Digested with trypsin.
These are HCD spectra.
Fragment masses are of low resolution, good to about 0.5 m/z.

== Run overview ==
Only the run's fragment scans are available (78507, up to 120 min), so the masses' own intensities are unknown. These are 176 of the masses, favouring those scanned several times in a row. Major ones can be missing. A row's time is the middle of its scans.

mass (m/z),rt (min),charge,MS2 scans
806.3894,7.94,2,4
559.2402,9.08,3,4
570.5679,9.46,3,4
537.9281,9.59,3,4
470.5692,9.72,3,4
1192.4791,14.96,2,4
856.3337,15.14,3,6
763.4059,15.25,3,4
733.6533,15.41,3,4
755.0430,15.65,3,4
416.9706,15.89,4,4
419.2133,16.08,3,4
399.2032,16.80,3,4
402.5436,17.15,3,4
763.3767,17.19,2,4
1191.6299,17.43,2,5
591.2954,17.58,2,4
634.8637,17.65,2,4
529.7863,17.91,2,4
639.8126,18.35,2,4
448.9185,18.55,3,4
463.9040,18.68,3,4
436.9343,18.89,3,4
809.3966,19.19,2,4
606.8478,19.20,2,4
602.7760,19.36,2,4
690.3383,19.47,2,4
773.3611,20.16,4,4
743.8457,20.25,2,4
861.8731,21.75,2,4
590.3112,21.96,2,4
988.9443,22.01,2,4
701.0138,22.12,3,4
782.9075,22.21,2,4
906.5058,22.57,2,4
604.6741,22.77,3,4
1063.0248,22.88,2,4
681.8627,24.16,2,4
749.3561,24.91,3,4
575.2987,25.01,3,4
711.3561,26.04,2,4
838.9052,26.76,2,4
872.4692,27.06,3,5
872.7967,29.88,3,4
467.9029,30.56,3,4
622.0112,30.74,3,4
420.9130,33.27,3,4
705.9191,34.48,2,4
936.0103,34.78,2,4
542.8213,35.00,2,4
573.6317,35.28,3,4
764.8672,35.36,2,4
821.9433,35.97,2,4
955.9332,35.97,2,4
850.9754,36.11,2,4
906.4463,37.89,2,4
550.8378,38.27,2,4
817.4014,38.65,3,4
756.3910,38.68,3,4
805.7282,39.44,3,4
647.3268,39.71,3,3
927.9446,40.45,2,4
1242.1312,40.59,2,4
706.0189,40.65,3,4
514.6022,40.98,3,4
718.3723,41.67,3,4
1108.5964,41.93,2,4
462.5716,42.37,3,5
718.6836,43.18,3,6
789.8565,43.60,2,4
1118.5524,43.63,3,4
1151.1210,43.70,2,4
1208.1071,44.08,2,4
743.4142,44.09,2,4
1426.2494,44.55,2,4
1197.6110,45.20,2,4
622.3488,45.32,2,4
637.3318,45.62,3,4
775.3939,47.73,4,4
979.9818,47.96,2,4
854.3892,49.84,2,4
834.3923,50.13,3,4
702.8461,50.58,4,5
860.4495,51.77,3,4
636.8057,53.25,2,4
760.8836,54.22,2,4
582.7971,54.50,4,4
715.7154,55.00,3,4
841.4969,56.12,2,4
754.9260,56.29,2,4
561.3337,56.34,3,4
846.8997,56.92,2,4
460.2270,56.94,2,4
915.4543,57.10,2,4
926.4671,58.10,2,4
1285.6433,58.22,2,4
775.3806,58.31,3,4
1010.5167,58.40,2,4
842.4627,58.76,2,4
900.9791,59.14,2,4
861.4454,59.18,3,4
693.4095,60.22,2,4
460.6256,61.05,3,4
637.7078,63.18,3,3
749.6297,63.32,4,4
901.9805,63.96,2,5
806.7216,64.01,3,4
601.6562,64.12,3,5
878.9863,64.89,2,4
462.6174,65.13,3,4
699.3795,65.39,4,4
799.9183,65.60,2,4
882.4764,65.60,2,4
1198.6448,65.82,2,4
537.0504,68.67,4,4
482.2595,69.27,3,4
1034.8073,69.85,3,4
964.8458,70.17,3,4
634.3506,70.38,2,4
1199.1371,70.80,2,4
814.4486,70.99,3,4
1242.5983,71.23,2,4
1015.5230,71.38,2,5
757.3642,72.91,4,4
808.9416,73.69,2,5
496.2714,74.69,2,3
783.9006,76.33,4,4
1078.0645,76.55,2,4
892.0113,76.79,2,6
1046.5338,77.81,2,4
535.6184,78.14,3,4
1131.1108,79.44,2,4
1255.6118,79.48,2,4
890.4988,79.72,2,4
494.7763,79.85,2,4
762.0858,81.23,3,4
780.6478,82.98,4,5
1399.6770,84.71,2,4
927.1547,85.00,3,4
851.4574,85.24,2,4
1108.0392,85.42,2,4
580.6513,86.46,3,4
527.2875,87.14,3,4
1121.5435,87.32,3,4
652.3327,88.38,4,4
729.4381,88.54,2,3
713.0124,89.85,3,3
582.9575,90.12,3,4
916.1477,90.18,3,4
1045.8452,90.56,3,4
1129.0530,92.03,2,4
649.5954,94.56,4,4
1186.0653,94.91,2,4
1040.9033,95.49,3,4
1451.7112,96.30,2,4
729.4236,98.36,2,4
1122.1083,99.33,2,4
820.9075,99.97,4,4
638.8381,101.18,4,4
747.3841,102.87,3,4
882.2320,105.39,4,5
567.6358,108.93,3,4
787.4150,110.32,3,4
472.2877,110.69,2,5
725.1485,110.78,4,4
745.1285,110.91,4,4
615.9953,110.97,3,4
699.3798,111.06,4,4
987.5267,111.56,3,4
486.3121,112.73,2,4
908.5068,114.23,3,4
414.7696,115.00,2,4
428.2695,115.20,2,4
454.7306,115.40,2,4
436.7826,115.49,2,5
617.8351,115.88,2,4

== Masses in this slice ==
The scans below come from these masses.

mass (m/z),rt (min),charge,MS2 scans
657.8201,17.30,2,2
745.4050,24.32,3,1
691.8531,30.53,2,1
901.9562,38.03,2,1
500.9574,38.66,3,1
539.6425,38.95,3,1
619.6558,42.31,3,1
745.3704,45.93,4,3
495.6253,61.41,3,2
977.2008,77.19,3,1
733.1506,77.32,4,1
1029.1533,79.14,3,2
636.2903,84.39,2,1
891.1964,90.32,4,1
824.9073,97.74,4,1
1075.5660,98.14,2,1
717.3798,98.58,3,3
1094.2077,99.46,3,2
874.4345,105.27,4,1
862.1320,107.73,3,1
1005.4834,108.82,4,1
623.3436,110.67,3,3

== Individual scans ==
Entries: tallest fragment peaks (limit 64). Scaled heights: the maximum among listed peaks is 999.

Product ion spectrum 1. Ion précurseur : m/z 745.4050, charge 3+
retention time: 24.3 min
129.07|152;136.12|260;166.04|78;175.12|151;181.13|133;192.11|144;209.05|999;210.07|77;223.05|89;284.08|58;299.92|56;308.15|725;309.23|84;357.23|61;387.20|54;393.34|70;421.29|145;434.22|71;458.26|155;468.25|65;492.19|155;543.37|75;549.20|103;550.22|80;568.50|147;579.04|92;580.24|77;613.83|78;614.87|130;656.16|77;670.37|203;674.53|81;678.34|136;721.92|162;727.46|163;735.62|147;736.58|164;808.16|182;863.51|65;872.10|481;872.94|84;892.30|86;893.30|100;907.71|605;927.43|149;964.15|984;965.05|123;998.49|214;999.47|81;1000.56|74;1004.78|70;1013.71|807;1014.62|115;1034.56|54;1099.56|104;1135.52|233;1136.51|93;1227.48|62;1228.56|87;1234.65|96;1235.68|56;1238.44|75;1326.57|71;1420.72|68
Annotated peaks:
y1	175.12
y3	387.20
y4	458.26
y6	670.37
y8	927.43
y9	998.49
y10	1135.52
y10^2+	568.50
y11	1234.65
y12	1420.72
y14^2+	808.16
y16^2+	872.10
y17^2+	907.71
y18^2+	964.15
y19^2+	1013.71
y20^3+	721.92
b2	209.05
b3	308.15
b4	421.29
b5	492.19
b6	549.20
b11	1099.56
a2	181.13
y9 M+1	999.47
y10 M+1	1136.51
y11 M+1	1235.68
Peptide call: AHVIAGAGHWVHAEKPDAVLR, 0.99

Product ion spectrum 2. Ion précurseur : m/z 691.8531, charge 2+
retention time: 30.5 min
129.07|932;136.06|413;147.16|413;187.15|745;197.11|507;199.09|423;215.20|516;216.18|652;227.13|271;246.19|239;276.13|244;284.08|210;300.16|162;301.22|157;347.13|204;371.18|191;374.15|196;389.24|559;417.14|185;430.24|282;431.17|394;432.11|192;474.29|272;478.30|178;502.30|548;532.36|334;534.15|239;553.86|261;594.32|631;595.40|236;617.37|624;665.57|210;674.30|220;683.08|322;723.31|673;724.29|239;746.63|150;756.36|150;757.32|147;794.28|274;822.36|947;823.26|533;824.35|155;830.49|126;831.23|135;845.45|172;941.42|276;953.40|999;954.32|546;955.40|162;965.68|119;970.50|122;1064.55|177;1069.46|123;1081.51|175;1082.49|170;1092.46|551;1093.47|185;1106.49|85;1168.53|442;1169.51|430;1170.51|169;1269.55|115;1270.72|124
Annotated peaks:
y1	147.16
y2	246.19
y3	374.15
y4	431.17
y5	594.32
y6	723.31
y7	822.36
y8	953.40
y9	1081.51
y10	1168.53
y11	1269.55
b2	215.20
b4	430.24
y1-18	129.07
b2-18	197.11
b3-18	284.08
a2	187.15
precursor-18^2+	683.08
imm Y	136.06
y5 M+1	595.40
y6 M+1	724.29
y7 M+1	823.26
y8 M+1	954.32
Peptide call: LTSQMVEYGQVK, 0.99

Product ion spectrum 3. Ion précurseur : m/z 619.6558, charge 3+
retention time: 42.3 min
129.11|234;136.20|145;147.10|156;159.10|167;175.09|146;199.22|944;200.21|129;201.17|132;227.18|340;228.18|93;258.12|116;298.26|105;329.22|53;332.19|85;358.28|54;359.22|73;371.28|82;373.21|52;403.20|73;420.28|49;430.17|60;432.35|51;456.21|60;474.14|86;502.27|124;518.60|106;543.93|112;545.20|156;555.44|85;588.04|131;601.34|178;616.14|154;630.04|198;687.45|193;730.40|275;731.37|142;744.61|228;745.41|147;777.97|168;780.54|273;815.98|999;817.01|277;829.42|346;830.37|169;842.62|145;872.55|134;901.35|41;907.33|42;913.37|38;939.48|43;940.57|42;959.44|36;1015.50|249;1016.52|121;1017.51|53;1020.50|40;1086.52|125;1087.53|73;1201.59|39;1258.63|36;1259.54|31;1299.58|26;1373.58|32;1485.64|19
Annotated peaks: no ion series assigned
Peptide call: no reliable match

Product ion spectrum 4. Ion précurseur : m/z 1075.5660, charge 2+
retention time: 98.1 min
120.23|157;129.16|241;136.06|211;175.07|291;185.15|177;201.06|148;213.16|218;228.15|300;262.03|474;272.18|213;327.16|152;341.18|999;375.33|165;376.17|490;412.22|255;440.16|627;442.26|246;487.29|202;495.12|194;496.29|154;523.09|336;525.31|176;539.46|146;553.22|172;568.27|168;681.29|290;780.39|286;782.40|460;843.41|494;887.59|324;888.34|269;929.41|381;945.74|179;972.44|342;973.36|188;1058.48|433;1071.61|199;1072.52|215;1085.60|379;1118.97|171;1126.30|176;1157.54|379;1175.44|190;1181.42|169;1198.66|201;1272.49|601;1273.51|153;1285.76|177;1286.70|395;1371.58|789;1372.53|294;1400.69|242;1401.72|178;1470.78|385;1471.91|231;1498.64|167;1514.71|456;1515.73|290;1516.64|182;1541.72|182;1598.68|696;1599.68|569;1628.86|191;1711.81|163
Annotated peaks:
y1	175.07
y4	487.29
y8	843.41
y9	972.44
y10	1085.60
y11	1198.66
y12	1285.76
y13	1400.69
y14	1514.71
b2	262.03
b3	376.17
b4	523.09
a4	495.12
y9 M+1	973.36
y13 M+1	1401.72
y14 M+1	1515.73
Peptide call: FNNFINDSLLEGAIDALKR, 0.99

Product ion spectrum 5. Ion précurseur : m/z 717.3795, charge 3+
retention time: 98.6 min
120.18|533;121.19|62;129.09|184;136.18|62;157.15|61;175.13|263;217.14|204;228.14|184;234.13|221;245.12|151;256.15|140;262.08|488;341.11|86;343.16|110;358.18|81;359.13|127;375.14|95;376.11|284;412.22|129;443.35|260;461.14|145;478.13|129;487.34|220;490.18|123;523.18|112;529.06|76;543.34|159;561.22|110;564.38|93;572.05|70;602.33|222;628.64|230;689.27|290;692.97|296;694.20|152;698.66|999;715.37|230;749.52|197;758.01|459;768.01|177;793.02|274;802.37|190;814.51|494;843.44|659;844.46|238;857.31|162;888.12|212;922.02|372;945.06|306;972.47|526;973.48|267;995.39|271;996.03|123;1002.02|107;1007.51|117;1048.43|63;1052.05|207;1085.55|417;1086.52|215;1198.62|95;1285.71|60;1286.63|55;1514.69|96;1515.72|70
Same neutral mass as scan 4, at another charge and at about the same time. The peaks in common include scan 4's y1, y4, y8, y9, y10, y11, y12 and y14.
Annotated peaks:
y1	175.13
y4	487.34
y5	602.33
y6	715.37
y8	843.44
y9	972.47
y10	1085.55
y11	1198.62
y12	1285.71
y14	1514.69
y14^2+	758.01
y15^2+	814.51
y16^2+	888.12
y17^2+	945.06
y18^2+	1002.02
b2	262.08
b3	376.11
b4	523.18
y1-18	157.15
b2-17	245.12
b3-17	359.13
b9-17	1048.43
a2	234.13
y6^2+ or b3-18	358.18
y10^2+ or y15^3+	543.34
imm F	120.18
y8 M+1	844.46
y9 M+1	973.48
y10 M+1	1086.52
y12 M+1	1286.63
y14 M+1	1515.72
Peptide call: FNNFINDSLLEGAIDALKR, 0.99

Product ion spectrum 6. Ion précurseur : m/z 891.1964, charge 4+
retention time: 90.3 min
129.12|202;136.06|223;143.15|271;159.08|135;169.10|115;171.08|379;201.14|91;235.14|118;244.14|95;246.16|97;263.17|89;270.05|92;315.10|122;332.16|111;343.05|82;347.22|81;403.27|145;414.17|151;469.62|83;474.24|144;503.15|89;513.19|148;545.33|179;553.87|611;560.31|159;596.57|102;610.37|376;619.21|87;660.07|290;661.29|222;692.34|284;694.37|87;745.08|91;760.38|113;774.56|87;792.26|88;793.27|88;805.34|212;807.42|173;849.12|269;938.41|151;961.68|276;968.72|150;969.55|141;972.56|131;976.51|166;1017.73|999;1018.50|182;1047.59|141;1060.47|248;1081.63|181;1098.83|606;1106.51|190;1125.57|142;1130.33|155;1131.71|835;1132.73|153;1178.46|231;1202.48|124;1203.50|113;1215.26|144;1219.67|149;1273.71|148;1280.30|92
Annotated peaks:
y3	332.16
y4	403.27
y5	474.24
y6	545.33
y7	692.34
y8	805.34
y9	976.51
y10	1047.59
y11	1178.46
b8	938.41
b10	1106.51
b10^2+	553.87
b11	1219.67
b11^2+	610.37
b12^2+	660.07
y3-17	315.10
a6 or b13-18^2+	694.37
Peptide call: LTHRLTDTPAIVSTDADEMSTQMAK[Carbamyl]LFAAAGQK, 0.90

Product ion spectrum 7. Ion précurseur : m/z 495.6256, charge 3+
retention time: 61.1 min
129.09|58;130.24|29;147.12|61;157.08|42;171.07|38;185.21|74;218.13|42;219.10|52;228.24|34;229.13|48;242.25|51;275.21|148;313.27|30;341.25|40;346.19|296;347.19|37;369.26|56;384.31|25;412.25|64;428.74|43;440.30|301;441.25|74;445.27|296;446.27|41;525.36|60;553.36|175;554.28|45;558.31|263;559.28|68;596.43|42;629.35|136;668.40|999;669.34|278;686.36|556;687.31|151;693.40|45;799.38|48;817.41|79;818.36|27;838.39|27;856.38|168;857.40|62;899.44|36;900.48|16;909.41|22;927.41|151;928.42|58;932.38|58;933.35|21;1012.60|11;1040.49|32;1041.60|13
Annotated peaks:
y1	147.12
y2	218.13
y3	275.21
y4	346.19
y5	445.27
y6	558.31
y7	629.35
y8	686.36
y9	817.41
y10	932.38
b3	369.26
b3^2+	185.21
b4	440.30
b5	553.36
b6	668.40
b7	799.38
b8	856.38
b8^2+	428.74
b9	927.41
b10	1040.49
b8-18	838.39
a2	228.24
a3	341.25
a4	412.25
a5	525.36
b4 M+1	441.25
y5 M+1	446.27
b5 M+1	554.28
y6 M+1	559.28
b6 M+1	669.34
y8 M+1	687.31
y9 M+1	818.36
b8 M+1	857.40
b9 M+1	928.42
y10 M+1	933.35
b10 M+1	1041.60
Peptide call: RVLALDMGALVAGAK, 0.99

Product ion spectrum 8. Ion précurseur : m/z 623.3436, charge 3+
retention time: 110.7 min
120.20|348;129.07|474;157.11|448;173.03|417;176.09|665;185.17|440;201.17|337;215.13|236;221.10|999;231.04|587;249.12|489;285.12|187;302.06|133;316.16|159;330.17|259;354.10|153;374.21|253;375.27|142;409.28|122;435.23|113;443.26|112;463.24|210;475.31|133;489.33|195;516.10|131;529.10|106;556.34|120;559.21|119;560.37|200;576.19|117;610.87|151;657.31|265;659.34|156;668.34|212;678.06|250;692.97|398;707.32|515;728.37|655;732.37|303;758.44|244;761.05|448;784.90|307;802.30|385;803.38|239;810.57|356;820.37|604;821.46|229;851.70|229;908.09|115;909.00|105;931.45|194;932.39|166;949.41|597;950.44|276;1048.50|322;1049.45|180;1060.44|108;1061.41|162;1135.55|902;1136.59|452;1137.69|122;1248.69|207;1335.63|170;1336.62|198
Annotated peaks:
y3	374.21
y4	489.33
y5	560.37
y6	707.32
y6^2+	354.10
y8	949.41
y8^2+	475.31
y9	1048.50
y10	1135.55
y11	1248.69
y12	1335.63
y12^2+	668.34
y13^2+	732.37
y14^2+	761.05
y15^2+	810.57
b2	249.12
y1-18	129.07
y8-18	931.45
y10-18^2+	559.21
y12-18^2+	659.34
b2-18	231.04
b3-18	330.17
a2	221.10
y7 or b8	820.37
imm F	120.20
y8 M+1	950.44
y9 M+1	1049.45
y10 M+1	1136.59
Peptide call: FTVGQSISVELFADVKK, 0.99

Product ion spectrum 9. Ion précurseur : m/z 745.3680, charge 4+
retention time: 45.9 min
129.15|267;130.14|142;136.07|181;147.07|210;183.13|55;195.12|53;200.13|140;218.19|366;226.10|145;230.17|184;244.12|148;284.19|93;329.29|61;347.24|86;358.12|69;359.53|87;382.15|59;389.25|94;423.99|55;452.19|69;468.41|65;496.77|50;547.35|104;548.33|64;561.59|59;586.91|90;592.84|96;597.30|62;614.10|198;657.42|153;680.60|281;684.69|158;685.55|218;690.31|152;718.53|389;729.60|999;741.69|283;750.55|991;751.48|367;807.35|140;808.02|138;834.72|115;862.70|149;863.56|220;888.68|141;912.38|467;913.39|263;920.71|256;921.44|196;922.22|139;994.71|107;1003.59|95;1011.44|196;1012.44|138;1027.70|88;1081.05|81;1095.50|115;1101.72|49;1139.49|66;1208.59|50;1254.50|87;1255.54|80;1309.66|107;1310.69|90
Annotated peaks:
y1	147.07
y2	218.19
y3	347.24
y5	547.35
y8	912.38
y9	1011.44
y10	1139.49
y11	1254.50
y17^2+	1003.59
y19^2+	1101.72
b6^2+	389.25
b12^2+	750.55
b15^2+	920.71
b15^3+	614.10
b23^3+	921.44
y1-18	129.15
y2-18	200.13
y3-18	329.29
imm Y	136.07
y8 M+1	913.39
y9 M+1	1012.44
y11 M+1	1255.54
Peptide call: M[Oxidation]FLRGRPVTMYMPKDQVDSYSLEAK, 0.60; alternatively MFLRGRPVTM[Oxidation]YMPKDQVDSYSLEAK, 0.35
These differ only in where the modification sits.

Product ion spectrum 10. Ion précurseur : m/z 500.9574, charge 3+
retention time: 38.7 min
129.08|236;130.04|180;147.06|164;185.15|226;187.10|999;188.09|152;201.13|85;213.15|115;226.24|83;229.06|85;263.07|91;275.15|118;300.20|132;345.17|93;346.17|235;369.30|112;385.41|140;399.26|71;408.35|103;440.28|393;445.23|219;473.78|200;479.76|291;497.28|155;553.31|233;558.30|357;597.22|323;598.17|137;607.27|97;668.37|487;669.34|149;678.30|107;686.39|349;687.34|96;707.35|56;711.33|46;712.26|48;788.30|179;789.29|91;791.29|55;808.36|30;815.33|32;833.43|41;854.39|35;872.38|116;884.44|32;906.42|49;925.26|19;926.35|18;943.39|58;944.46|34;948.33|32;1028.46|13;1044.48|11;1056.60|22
Against scan 7, the neutral mass is about 16.00 Da heavier. Recurring here: that scan's b5, b6, y1, y3, y4, y5, y6 and y8. Moved by the same mass: that scan's b7 to 815.33, b8 to 872.38, b9 to 943.39, b10 to 1056.60, y9 to 833.43.
Annotated peaks:
y1	147.06
y3	275.15
y4	346.17
y5	445.23
y6	558.30
y8	686.39
y9	833.43
y10	948.33
b3	369.30
b3^2+	185.15
b4	440.28
b5	553.31
b6	668.37
b7	815.33
b7^2+	408.35
b8	872.38
b9	943.39
b10	1056.60
b14^2+	678.30
y2-17	201.13
b7-18^2+	399.26
b8-18	854.39
a1 or y1-18	129.08
b6 M+1	669.34
y8 M+1	687.34
b9 M+1	944.46
Peptide call: RVLALDM[Oxidation]GALVAGAK, 0.99

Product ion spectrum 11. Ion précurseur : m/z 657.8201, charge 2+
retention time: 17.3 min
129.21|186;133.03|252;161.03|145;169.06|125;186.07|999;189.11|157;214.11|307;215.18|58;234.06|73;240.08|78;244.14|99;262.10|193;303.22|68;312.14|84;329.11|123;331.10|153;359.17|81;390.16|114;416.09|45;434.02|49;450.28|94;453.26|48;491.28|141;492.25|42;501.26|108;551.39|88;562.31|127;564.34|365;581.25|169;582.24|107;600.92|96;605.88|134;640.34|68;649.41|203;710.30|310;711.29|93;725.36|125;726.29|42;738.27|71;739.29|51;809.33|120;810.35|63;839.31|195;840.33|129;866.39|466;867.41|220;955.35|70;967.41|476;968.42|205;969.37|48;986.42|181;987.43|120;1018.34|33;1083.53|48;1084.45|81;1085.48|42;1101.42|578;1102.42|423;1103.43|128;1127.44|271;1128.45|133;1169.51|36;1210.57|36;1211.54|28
Annotated peaks:
y2	262.10
y3	390.16
y4	491.28
y5	562.31
y6	725.36
y7	839.31
y8	986.42
y9	1101.42
y9^2+	551.39
y10^2+	600.92
b2	214.11
b3	329.11
y2-18	244.14
y9-18	1083.53
y9-17	1084.45
b3-17	312.14
a2	186.07
y4 M+1	492.25
y6 M+1	726.29
y7 M+1	840.33
y8 M+1	987.43
y9-17 M+1	1085.48
y9 M+1	1102.42
Peptide call: NVDFNYATKDK, 0.99

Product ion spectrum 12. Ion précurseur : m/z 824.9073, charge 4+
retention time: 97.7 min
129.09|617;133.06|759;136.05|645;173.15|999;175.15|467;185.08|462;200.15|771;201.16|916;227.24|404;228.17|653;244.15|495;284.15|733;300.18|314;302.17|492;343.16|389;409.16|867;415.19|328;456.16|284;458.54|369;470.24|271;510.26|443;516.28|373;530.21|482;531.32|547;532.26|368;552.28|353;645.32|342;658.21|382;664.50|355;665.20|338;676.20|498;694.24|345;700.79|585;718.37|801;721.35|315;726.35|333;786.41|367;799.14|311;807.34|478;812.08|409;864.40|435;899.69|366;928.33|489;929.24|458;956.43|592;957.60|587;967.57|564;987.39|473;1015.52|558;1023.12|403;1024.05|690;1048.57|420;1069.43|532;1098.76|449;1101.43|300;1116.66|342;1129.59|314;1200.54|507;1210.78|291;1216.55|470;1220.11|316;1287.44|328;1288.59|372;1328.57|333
Annotated peaks:
y1	175.15
y3	409.16
y4	510.26
y6	786.41
y9	1101.43
y10	1216.55
y11	1287.44
y16^2+	928.33
b2	201.16
b7	726.35
b9	956.43
b10	1069.43
b11	1200.54
b12	1328.57
b13^2+	721.35
b20^2+	1098.76
a2	173.15
Peptide call: SLIAGHM[Oxidation]TEIMQLLNLDLADDSLM[Oxidation]ETPHR, 0.98

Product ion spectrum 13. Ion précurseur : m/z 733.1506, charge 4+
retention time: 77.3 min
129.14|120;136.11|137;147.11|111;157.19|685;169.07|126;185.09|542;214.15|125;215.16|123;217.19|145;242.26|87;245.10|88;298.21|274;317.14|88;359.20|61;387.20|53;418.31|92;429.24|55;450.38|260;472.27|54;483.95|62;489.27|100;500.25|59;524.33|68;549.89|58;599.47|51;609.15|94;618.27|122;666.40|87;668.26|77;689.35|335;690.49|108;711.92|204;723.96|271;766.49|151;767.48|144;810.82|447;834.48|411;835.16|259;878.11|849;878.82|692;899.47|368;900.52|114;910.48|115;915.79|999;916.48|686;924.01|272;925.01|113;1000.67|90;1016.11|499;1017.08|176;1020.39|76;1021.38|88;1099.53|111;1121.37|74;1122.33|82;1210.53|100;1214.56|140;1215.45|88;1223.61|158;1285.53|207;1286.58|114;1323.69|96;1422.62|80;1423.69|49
Annotated peaks:
y1	147.11
y3	317.14
y4	418.31
y5	489.27
y5^2+	245.10
y6	618.27
y7	689.35
y9	899.47
y9^2+	450.38
y11	1099.53
y12	1214.56
y13	1285.53
y14	1422.62
y14^2+	711.92
y23^3+	810.82
y24^3+	834.48
y25^3+	878.11
b2	185.09
b3	298.21
b4	429.24
b5	500.25
b17^2+	916.48
b19^2+	1016.11
b21^2+	1121.37
y1-18	129.14
a2	157.19
y7 M+1	690.49
y9 M+1	900.52
y12 M+1	1215.45
y13 M+1	1286.58
y14 M+1	1423.69
Peptide call: ALIMAPTRELAVQIHADAEPLAEATGLK, 0.99

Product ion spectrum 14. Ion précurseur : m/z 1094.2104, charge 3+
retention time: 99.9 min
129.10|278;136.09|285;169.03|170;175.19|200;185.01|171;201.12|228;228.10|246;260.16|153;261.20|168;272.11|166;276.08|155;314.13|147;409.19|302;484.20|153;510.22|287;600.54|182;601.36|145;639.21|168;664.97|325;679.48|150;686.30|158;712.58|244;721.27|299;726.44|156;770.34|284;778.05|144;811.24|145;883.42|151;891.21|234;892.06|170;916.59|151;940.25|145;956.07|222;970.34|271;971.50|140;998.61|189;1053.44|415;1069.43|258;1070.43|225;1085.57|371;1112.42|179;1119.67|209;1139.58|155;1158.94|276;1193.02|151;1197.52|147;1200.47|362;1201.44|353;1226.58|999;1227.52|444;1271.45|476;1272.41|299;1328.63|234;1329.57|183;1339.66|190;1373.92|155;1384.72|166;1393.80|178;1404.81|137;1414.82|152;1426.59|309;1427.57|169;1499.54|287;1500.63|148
Relative to scan 12, this peptide measures about 15.99 Da lighter. Recurring here: that scan's b2, b7, b10, b12, b13^2+, y1, y3 and y4. Moved by the same mass: that scan's y6 to 770.34, y9 to 1085.57, y11 to 1271.45.
Annotated peaks:
y1	175.19
y3	409.19
y4	510.22
y5	639.21
y6	770.34
y7	883.42
y8	970.34
y9	1085.57
y11	1271.45
y12	1384.72
y13	1499.54
b2	201.12
b3	314.13
b7	726.44
b10	1069.43
b12	1328.63
b12^2+	664.97
b13^2+	721.27
b14^2+	778.05
y10 or b11	1200.47
y8 M+1	971.50
y11 M+1	1272.41
b12 M+1	1329.57
y13 M+1	1500.63
Peptide call: SLIAGHM[Oxidation]TEIMQLLNLDLADDSLMETPHR, 0.90; alternatively SLIAGHMTEIM[Oxidation]QLLNLDLADDSLMETPHR, 0.10
These differ only in where the modification sits.

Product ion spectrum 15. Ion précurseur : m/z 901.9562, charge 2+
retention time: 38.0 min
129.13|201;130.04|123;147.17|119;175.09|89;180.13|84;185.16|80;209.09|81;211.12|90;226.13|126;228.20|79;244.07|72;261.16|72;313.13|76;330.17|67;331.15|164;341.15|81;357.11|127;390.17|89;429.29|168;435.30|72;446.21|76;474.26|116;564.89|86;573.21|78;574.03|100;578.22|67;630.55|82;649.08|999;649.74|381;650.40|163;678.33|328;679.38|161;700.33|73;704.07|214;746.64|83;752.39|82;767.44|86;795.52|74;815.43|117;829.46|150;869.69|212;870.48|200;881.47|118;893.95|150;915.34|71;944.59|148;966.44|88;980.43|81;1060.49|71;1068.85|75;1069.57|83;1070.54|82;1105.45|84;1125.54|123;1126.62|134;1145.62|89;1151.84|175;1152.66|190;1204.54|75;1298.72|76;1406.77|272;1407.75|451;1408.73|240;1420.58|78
Annotated peaks:
y1	147.17
y3	331.15
y4	446.21
y11	1125.54
b3	435.30
b5	678.33
b10	1145.62
b10^2+	573.21
y3-18	313.13
y4-17	429.29
b7-17	829.46
a5	650.40
a9	1060.49
a1 or y1-18	129.13
b5 M+1	679.38
Peptide call: RYDQDPANQGIVDALK, 0.90

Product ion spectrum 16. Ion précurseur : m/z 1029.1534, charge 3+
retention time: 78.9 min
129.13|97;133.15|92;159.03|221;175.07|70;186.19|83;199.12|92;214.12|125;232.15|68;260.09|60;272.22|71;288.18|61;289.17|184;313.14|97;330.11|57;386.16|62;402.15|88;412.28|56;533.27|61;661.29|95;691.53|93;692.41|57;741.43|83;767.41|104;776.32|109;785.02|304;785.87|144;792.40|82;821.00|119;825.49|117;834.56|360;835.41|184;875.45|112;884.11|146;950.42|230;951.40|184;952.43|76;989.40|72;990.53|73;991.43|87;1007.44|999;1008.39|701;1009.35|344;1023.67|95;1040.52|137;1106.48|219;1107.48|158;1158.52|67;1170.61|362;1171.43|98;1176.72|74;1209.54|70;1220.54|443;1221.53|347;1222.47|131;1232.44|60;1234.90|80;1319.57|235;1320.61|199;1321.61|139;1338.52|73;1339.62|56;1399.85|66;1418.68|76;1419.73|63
Annotated peaks:
y1	175.07
y2	232.15
y3	289.17
y4	402.15
y5	533.27
y6	661.29
y7	792.40
y9	950.42
y10	1007.44
y11	1106.48
y12	1220.54
y13	1319.57
y14	1418.68
y23^2+	1234.90
y26^2+	1399.85
b2	288.18
b11	1338.52
b13^2+	785.02
b14^2+	834.56
b15^2+	884.11
y2-18	214.12
y3-17	272.22
y10-18	989.40
b14-18^2+	825.49
a2	260.09
a10	1209.54
imm W	159.03
y10 M+1	1008.39
y11 M+1	1107.48
y12 M+1	1221.53
y13 M+1	1320.61
b11 M+1	1339.62
y14 M+1	1419.73
Peptide call: WTDQSGQDRYTTEVVVNVGGTMQMLGGR, 0.99

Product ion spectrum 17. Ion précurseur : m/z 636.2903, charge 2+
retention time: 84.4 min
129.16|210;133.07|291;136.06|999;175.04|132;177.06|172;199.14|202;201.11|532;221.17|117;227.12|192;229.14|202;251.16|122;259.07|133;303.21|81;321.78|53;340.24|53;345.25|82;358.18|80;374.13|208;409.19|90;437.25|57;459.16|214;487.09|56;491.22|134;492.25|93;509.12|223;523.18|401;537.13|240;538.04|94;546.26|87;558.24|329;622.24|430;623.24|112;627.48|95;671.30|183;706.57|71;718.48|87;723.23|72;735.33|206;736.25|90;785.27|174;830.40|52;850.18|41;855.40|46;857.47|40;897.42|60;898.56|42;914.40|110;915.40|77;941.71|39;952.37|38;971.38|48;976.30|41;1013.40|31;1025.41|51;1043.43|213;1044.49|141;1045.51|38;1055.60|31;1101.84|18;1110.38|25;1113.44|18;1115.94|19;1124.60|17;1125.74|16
Annotated peaks:
y1	175.04
y3	409.19
y4	523.18
y5	622.24
y6	735.33
y8	1013.40
b2	259.07
b3	374.13
b4	537.13
a4	509.12
precursor-18^2+	627.48
imm Y	136.06
b4 M+1	538.04
y5 M+1	623.24
y6 M+1	736.25
Peptide call: [Gln->pyro-Glu]-QFDYLVNSM[Oxidation]R, 0.99

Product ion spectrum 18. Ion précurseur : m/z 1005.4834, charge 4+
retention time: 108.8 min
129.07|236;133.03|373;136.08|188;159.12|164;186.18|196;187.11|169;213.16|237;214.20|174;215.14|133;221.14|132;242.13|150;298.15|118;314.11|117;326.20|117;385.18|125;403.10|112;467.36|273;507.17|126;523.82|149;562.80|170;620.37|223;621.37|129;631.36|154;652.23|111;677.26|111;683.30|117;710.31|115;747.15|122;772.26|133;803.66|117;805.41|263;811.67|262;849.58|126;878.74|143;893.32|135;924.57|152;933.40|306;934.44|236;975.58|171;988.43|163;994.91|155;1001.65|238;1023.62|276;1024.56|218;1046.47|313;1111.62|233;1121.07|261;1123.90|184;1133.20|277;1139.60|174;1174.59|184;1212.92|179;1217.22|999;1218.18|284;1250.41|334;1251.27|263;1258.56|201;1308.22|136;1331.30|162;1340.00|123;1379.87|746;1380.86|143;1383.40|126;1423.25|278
Annotated peaks:
y5	747.15
y15^2+	975.58
y17^2+	1133.20
y19^2+	1217.22
y20^3+	849.58
y21^2+	1331.30
y22^2+	1379.87
y23^2+	1423.25
b4	507.17
b5	620.37
b6	677.26
b7	805.41
b7^2+	403.10
b8	933.40
b8^2+	467.36
b9	1046.47
b9^2+	523.82
b10	1174.59
b11^2+	631.36
y12^2+ or y19^3+	811.67
imm W	159.12
Peptide call: HLQQLGQQIQSPDLPAWEDNVGEWIEEMKEEWR, 0.99

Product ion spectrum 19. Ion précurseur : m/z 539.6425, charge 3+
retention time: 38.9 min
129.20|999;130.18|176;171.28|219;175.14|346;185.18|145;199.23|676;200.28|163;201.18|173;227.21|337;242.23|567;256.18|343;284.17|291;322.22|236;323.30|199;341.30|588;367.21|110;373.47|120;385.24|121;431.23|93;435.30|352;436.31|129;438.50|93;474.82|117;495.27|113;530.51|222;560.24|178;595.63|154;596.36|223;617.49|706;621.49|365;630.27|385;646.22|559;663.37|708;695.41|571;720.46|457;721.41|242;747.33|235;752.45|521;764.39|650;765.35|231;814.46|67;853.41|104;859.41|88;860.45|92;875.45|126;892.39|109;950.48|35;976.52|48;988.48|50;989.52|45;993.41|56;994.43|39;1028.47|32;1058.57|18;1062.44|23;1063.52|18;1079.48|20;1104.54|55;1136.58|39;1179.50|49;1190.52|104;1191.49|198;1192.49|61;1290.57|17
Annotated peaks:
y1	175.14
y2	322.22
y3	435.30
y5	663.37
y6	764.39
y7	892.39
y10	1179.50
y13^2+	752.45
b2	242.23
b3	341.30
b3^2+	171.28
b5	495.27
b8	853.41
y8-17	976.52
y9-18	1104.54
a6	596.36
y3 M+1	436.31
y6 M+1	765.35
Peptide call: LKVPGETQTGK[Carbamyl]LFR, 0.90

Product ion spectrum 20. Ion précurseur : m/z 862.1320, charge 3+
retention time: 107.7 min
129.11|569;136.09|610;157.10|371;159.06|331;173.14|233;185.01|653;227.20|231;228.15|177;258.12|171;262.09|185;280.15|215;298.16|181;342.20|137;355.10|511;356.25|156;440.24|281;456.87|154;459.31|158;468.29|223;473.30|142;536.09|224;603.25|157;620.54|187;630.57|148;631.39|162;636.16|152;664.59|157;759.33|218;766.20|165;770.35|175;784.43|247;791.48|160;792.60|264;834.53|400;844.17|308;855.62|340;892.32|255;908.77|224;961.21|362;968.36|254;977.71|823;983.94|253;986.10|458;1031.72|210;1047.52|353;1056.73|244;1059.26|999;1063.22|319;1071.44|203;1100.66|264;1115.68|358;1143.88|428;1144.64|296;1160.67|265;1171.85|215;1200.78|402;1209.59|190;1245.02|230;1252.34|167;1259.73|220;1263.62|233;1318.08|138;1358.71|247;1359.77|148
Annotated peaks:
y2	262.09
y8	834.53
y10	1047.52
y11	1160.67
y12	1259.73
y12^2+	630.57
y13	1358.71
y16^2+	892.32
y18^2+	977.71
y19^2+	1059.26
y20^2+	1115.68
y21^2+	1143.88
y22^2+	1200.78
b2	185.01
b3	298.16
b4	355.10
b5	468.29
b6	631.39
y1-18	129.11
b3-18	280.15
a2	157.10
a5	440.24
a6	603.25
imm Y	136.09
b4 M+1	356.25
y13 M+1	1359.77
Peptide call: PSIGIYGLDFYVVLGRPGFSIADK, 0.99

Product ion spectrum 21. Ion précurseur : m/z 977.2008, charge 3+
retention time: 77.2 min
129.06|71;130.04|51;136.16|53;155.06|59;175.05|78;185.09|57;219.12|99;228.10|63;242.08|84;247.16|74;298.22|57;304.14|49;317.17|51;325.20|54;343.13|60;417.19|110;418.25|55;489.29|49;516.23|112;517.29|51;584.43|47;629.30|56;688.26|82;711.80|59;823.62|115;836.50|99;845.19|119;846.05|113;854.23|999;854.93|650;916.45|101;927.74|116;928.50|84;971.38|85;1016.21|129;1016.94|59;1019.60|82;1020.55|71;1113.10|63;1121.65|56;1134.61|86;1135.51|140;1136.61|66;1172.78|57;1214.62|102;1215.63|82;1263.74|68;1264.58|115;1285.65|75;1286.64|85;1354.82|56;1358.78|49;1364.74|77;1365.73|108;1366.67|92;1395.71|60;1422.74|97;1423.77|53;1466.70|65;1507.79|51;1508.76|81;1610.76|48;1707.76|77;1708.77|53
The same neutral mass as scan 13, in a different charge state and at about the same time. The peaks in common include scan 13's b17^2+, b19^2+, y3, y5, y12, y13, y14 and y14^2+.
Annotated peaks:
y3	317.17
y5	489.29
y12	1214.62
y13	1285.65
y14	1422.74
y14^2+	711.80
b2	185.09
b3	298.22
b8	854.23
b11^2+	584.43
b14	1507.79
b17^2+	916.45
b19^2+	1016.21
y1-18	129.06
y2-18	242.08
b8-18	836.50
precursor-18^3+	971.38
y14 M+1	1423.77
Peptide call: ALIMAPTRELAVQIHADAEPLAEATGLK, 0.90

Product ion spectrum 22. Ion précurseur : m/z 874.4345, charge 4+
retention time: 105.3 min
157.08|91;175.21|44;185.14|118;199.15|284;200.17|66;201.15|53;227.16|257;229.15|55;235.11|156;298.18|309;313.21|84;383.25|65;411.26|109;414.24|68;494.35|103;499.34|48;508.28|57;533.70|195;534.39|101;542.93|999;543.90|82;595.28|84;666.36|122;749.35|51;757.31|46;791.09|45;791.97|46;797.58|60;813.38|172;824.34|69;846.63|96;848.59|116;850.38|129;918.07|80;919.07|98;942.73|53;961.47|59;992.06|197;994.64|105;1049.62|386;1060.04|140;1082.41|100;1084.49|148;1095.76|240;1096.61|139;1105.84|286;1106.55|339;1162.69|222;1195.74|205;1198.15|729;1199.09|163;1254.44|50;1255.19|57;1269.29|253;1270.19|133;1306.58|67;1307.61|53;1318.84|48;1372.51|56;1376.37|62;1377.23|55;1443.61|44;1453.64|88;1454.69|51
Annotated peaks:
y1	175.21
y6	749.35
y7	850.38
y8^2+	494.35
y9	1084.49
y9^2+	542.93
y17^2+	994.64
y18^2+	1060.04
y19^2+	1095.76
y21^2+	1195.74
y21^3+	797.58
y22^2+	1269.29
y22^3+	846.63
y23^2+	1318.84
y24^3+	918.07
b2	185.14
b3	313.21
b4	414.24
b23^2+	1254.44
a2 or y1-18	157.08
Peptide call: LAQTNSEDVFSLAMTAFAREIDPHTNYLSPR, 0.99

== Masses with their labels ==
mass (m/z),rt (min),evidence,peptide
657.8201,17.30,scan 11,NVDFNYATKDK
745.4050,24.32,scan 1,AHVIAGAGHWVHAEKPDAVLR
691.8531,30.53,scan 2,LTSQMVEYGQVK
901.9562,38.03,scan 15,RYDQDPANQGIVDALK
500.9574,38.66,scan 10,RVLALDM[Oxidation]GALVAGAK
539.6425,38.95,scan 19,LKVPGETQTGK[Carbamyl]LFR
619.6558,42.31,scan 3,unknown
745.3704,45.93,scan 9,M[Oxidation]FLRGRPVTMYMPKDQVDSYSLEAK (site uncertain)
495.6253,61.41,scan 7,RVLALDMGALVAGAK
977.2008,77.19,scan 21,ALIMAPTRELAVQIHADAEPLAEATGLK
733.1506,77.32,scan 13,ALIMAPTRELAVQIHADAEPLAEATGLK
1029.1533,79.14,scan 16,WTDQSGQDRYTTEVVVNVGGTMQMLGGR
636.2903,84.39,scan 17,[Gln->pyro-Glu]-QFDYLVNSM[Oxidation]R
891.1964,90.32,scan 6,LTHRLTDTPAIVSTDADEMSTQMAK[Carbamyl]LFAAAGQK
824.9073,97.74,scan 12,SLIAGHM[Oxidation]TEIMQLLNLDLADDSLM[Oxidation]ETPHR
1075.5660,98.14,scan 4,FNNFINDSLLEGAIDALKR
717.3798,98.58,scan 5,FNNFINDSLLEGAIDALKR
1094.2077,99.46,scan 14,SLIAGHM[Oxidation]TEIMQLLNLDLADDSLMETPHR (site uncertain)
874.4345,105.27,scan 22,LAQTNSEDVFSLAMTAFAREIDPHTNYLSPR
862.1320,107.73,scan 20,PSIGIYGLDFYVVLGRPGFSIADK
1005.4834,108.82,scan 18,HLQQLGQQIQSPDLPAWEDNVGEWIEEMKEEWR
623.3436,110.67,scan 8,FTVGQSISVELFADVKK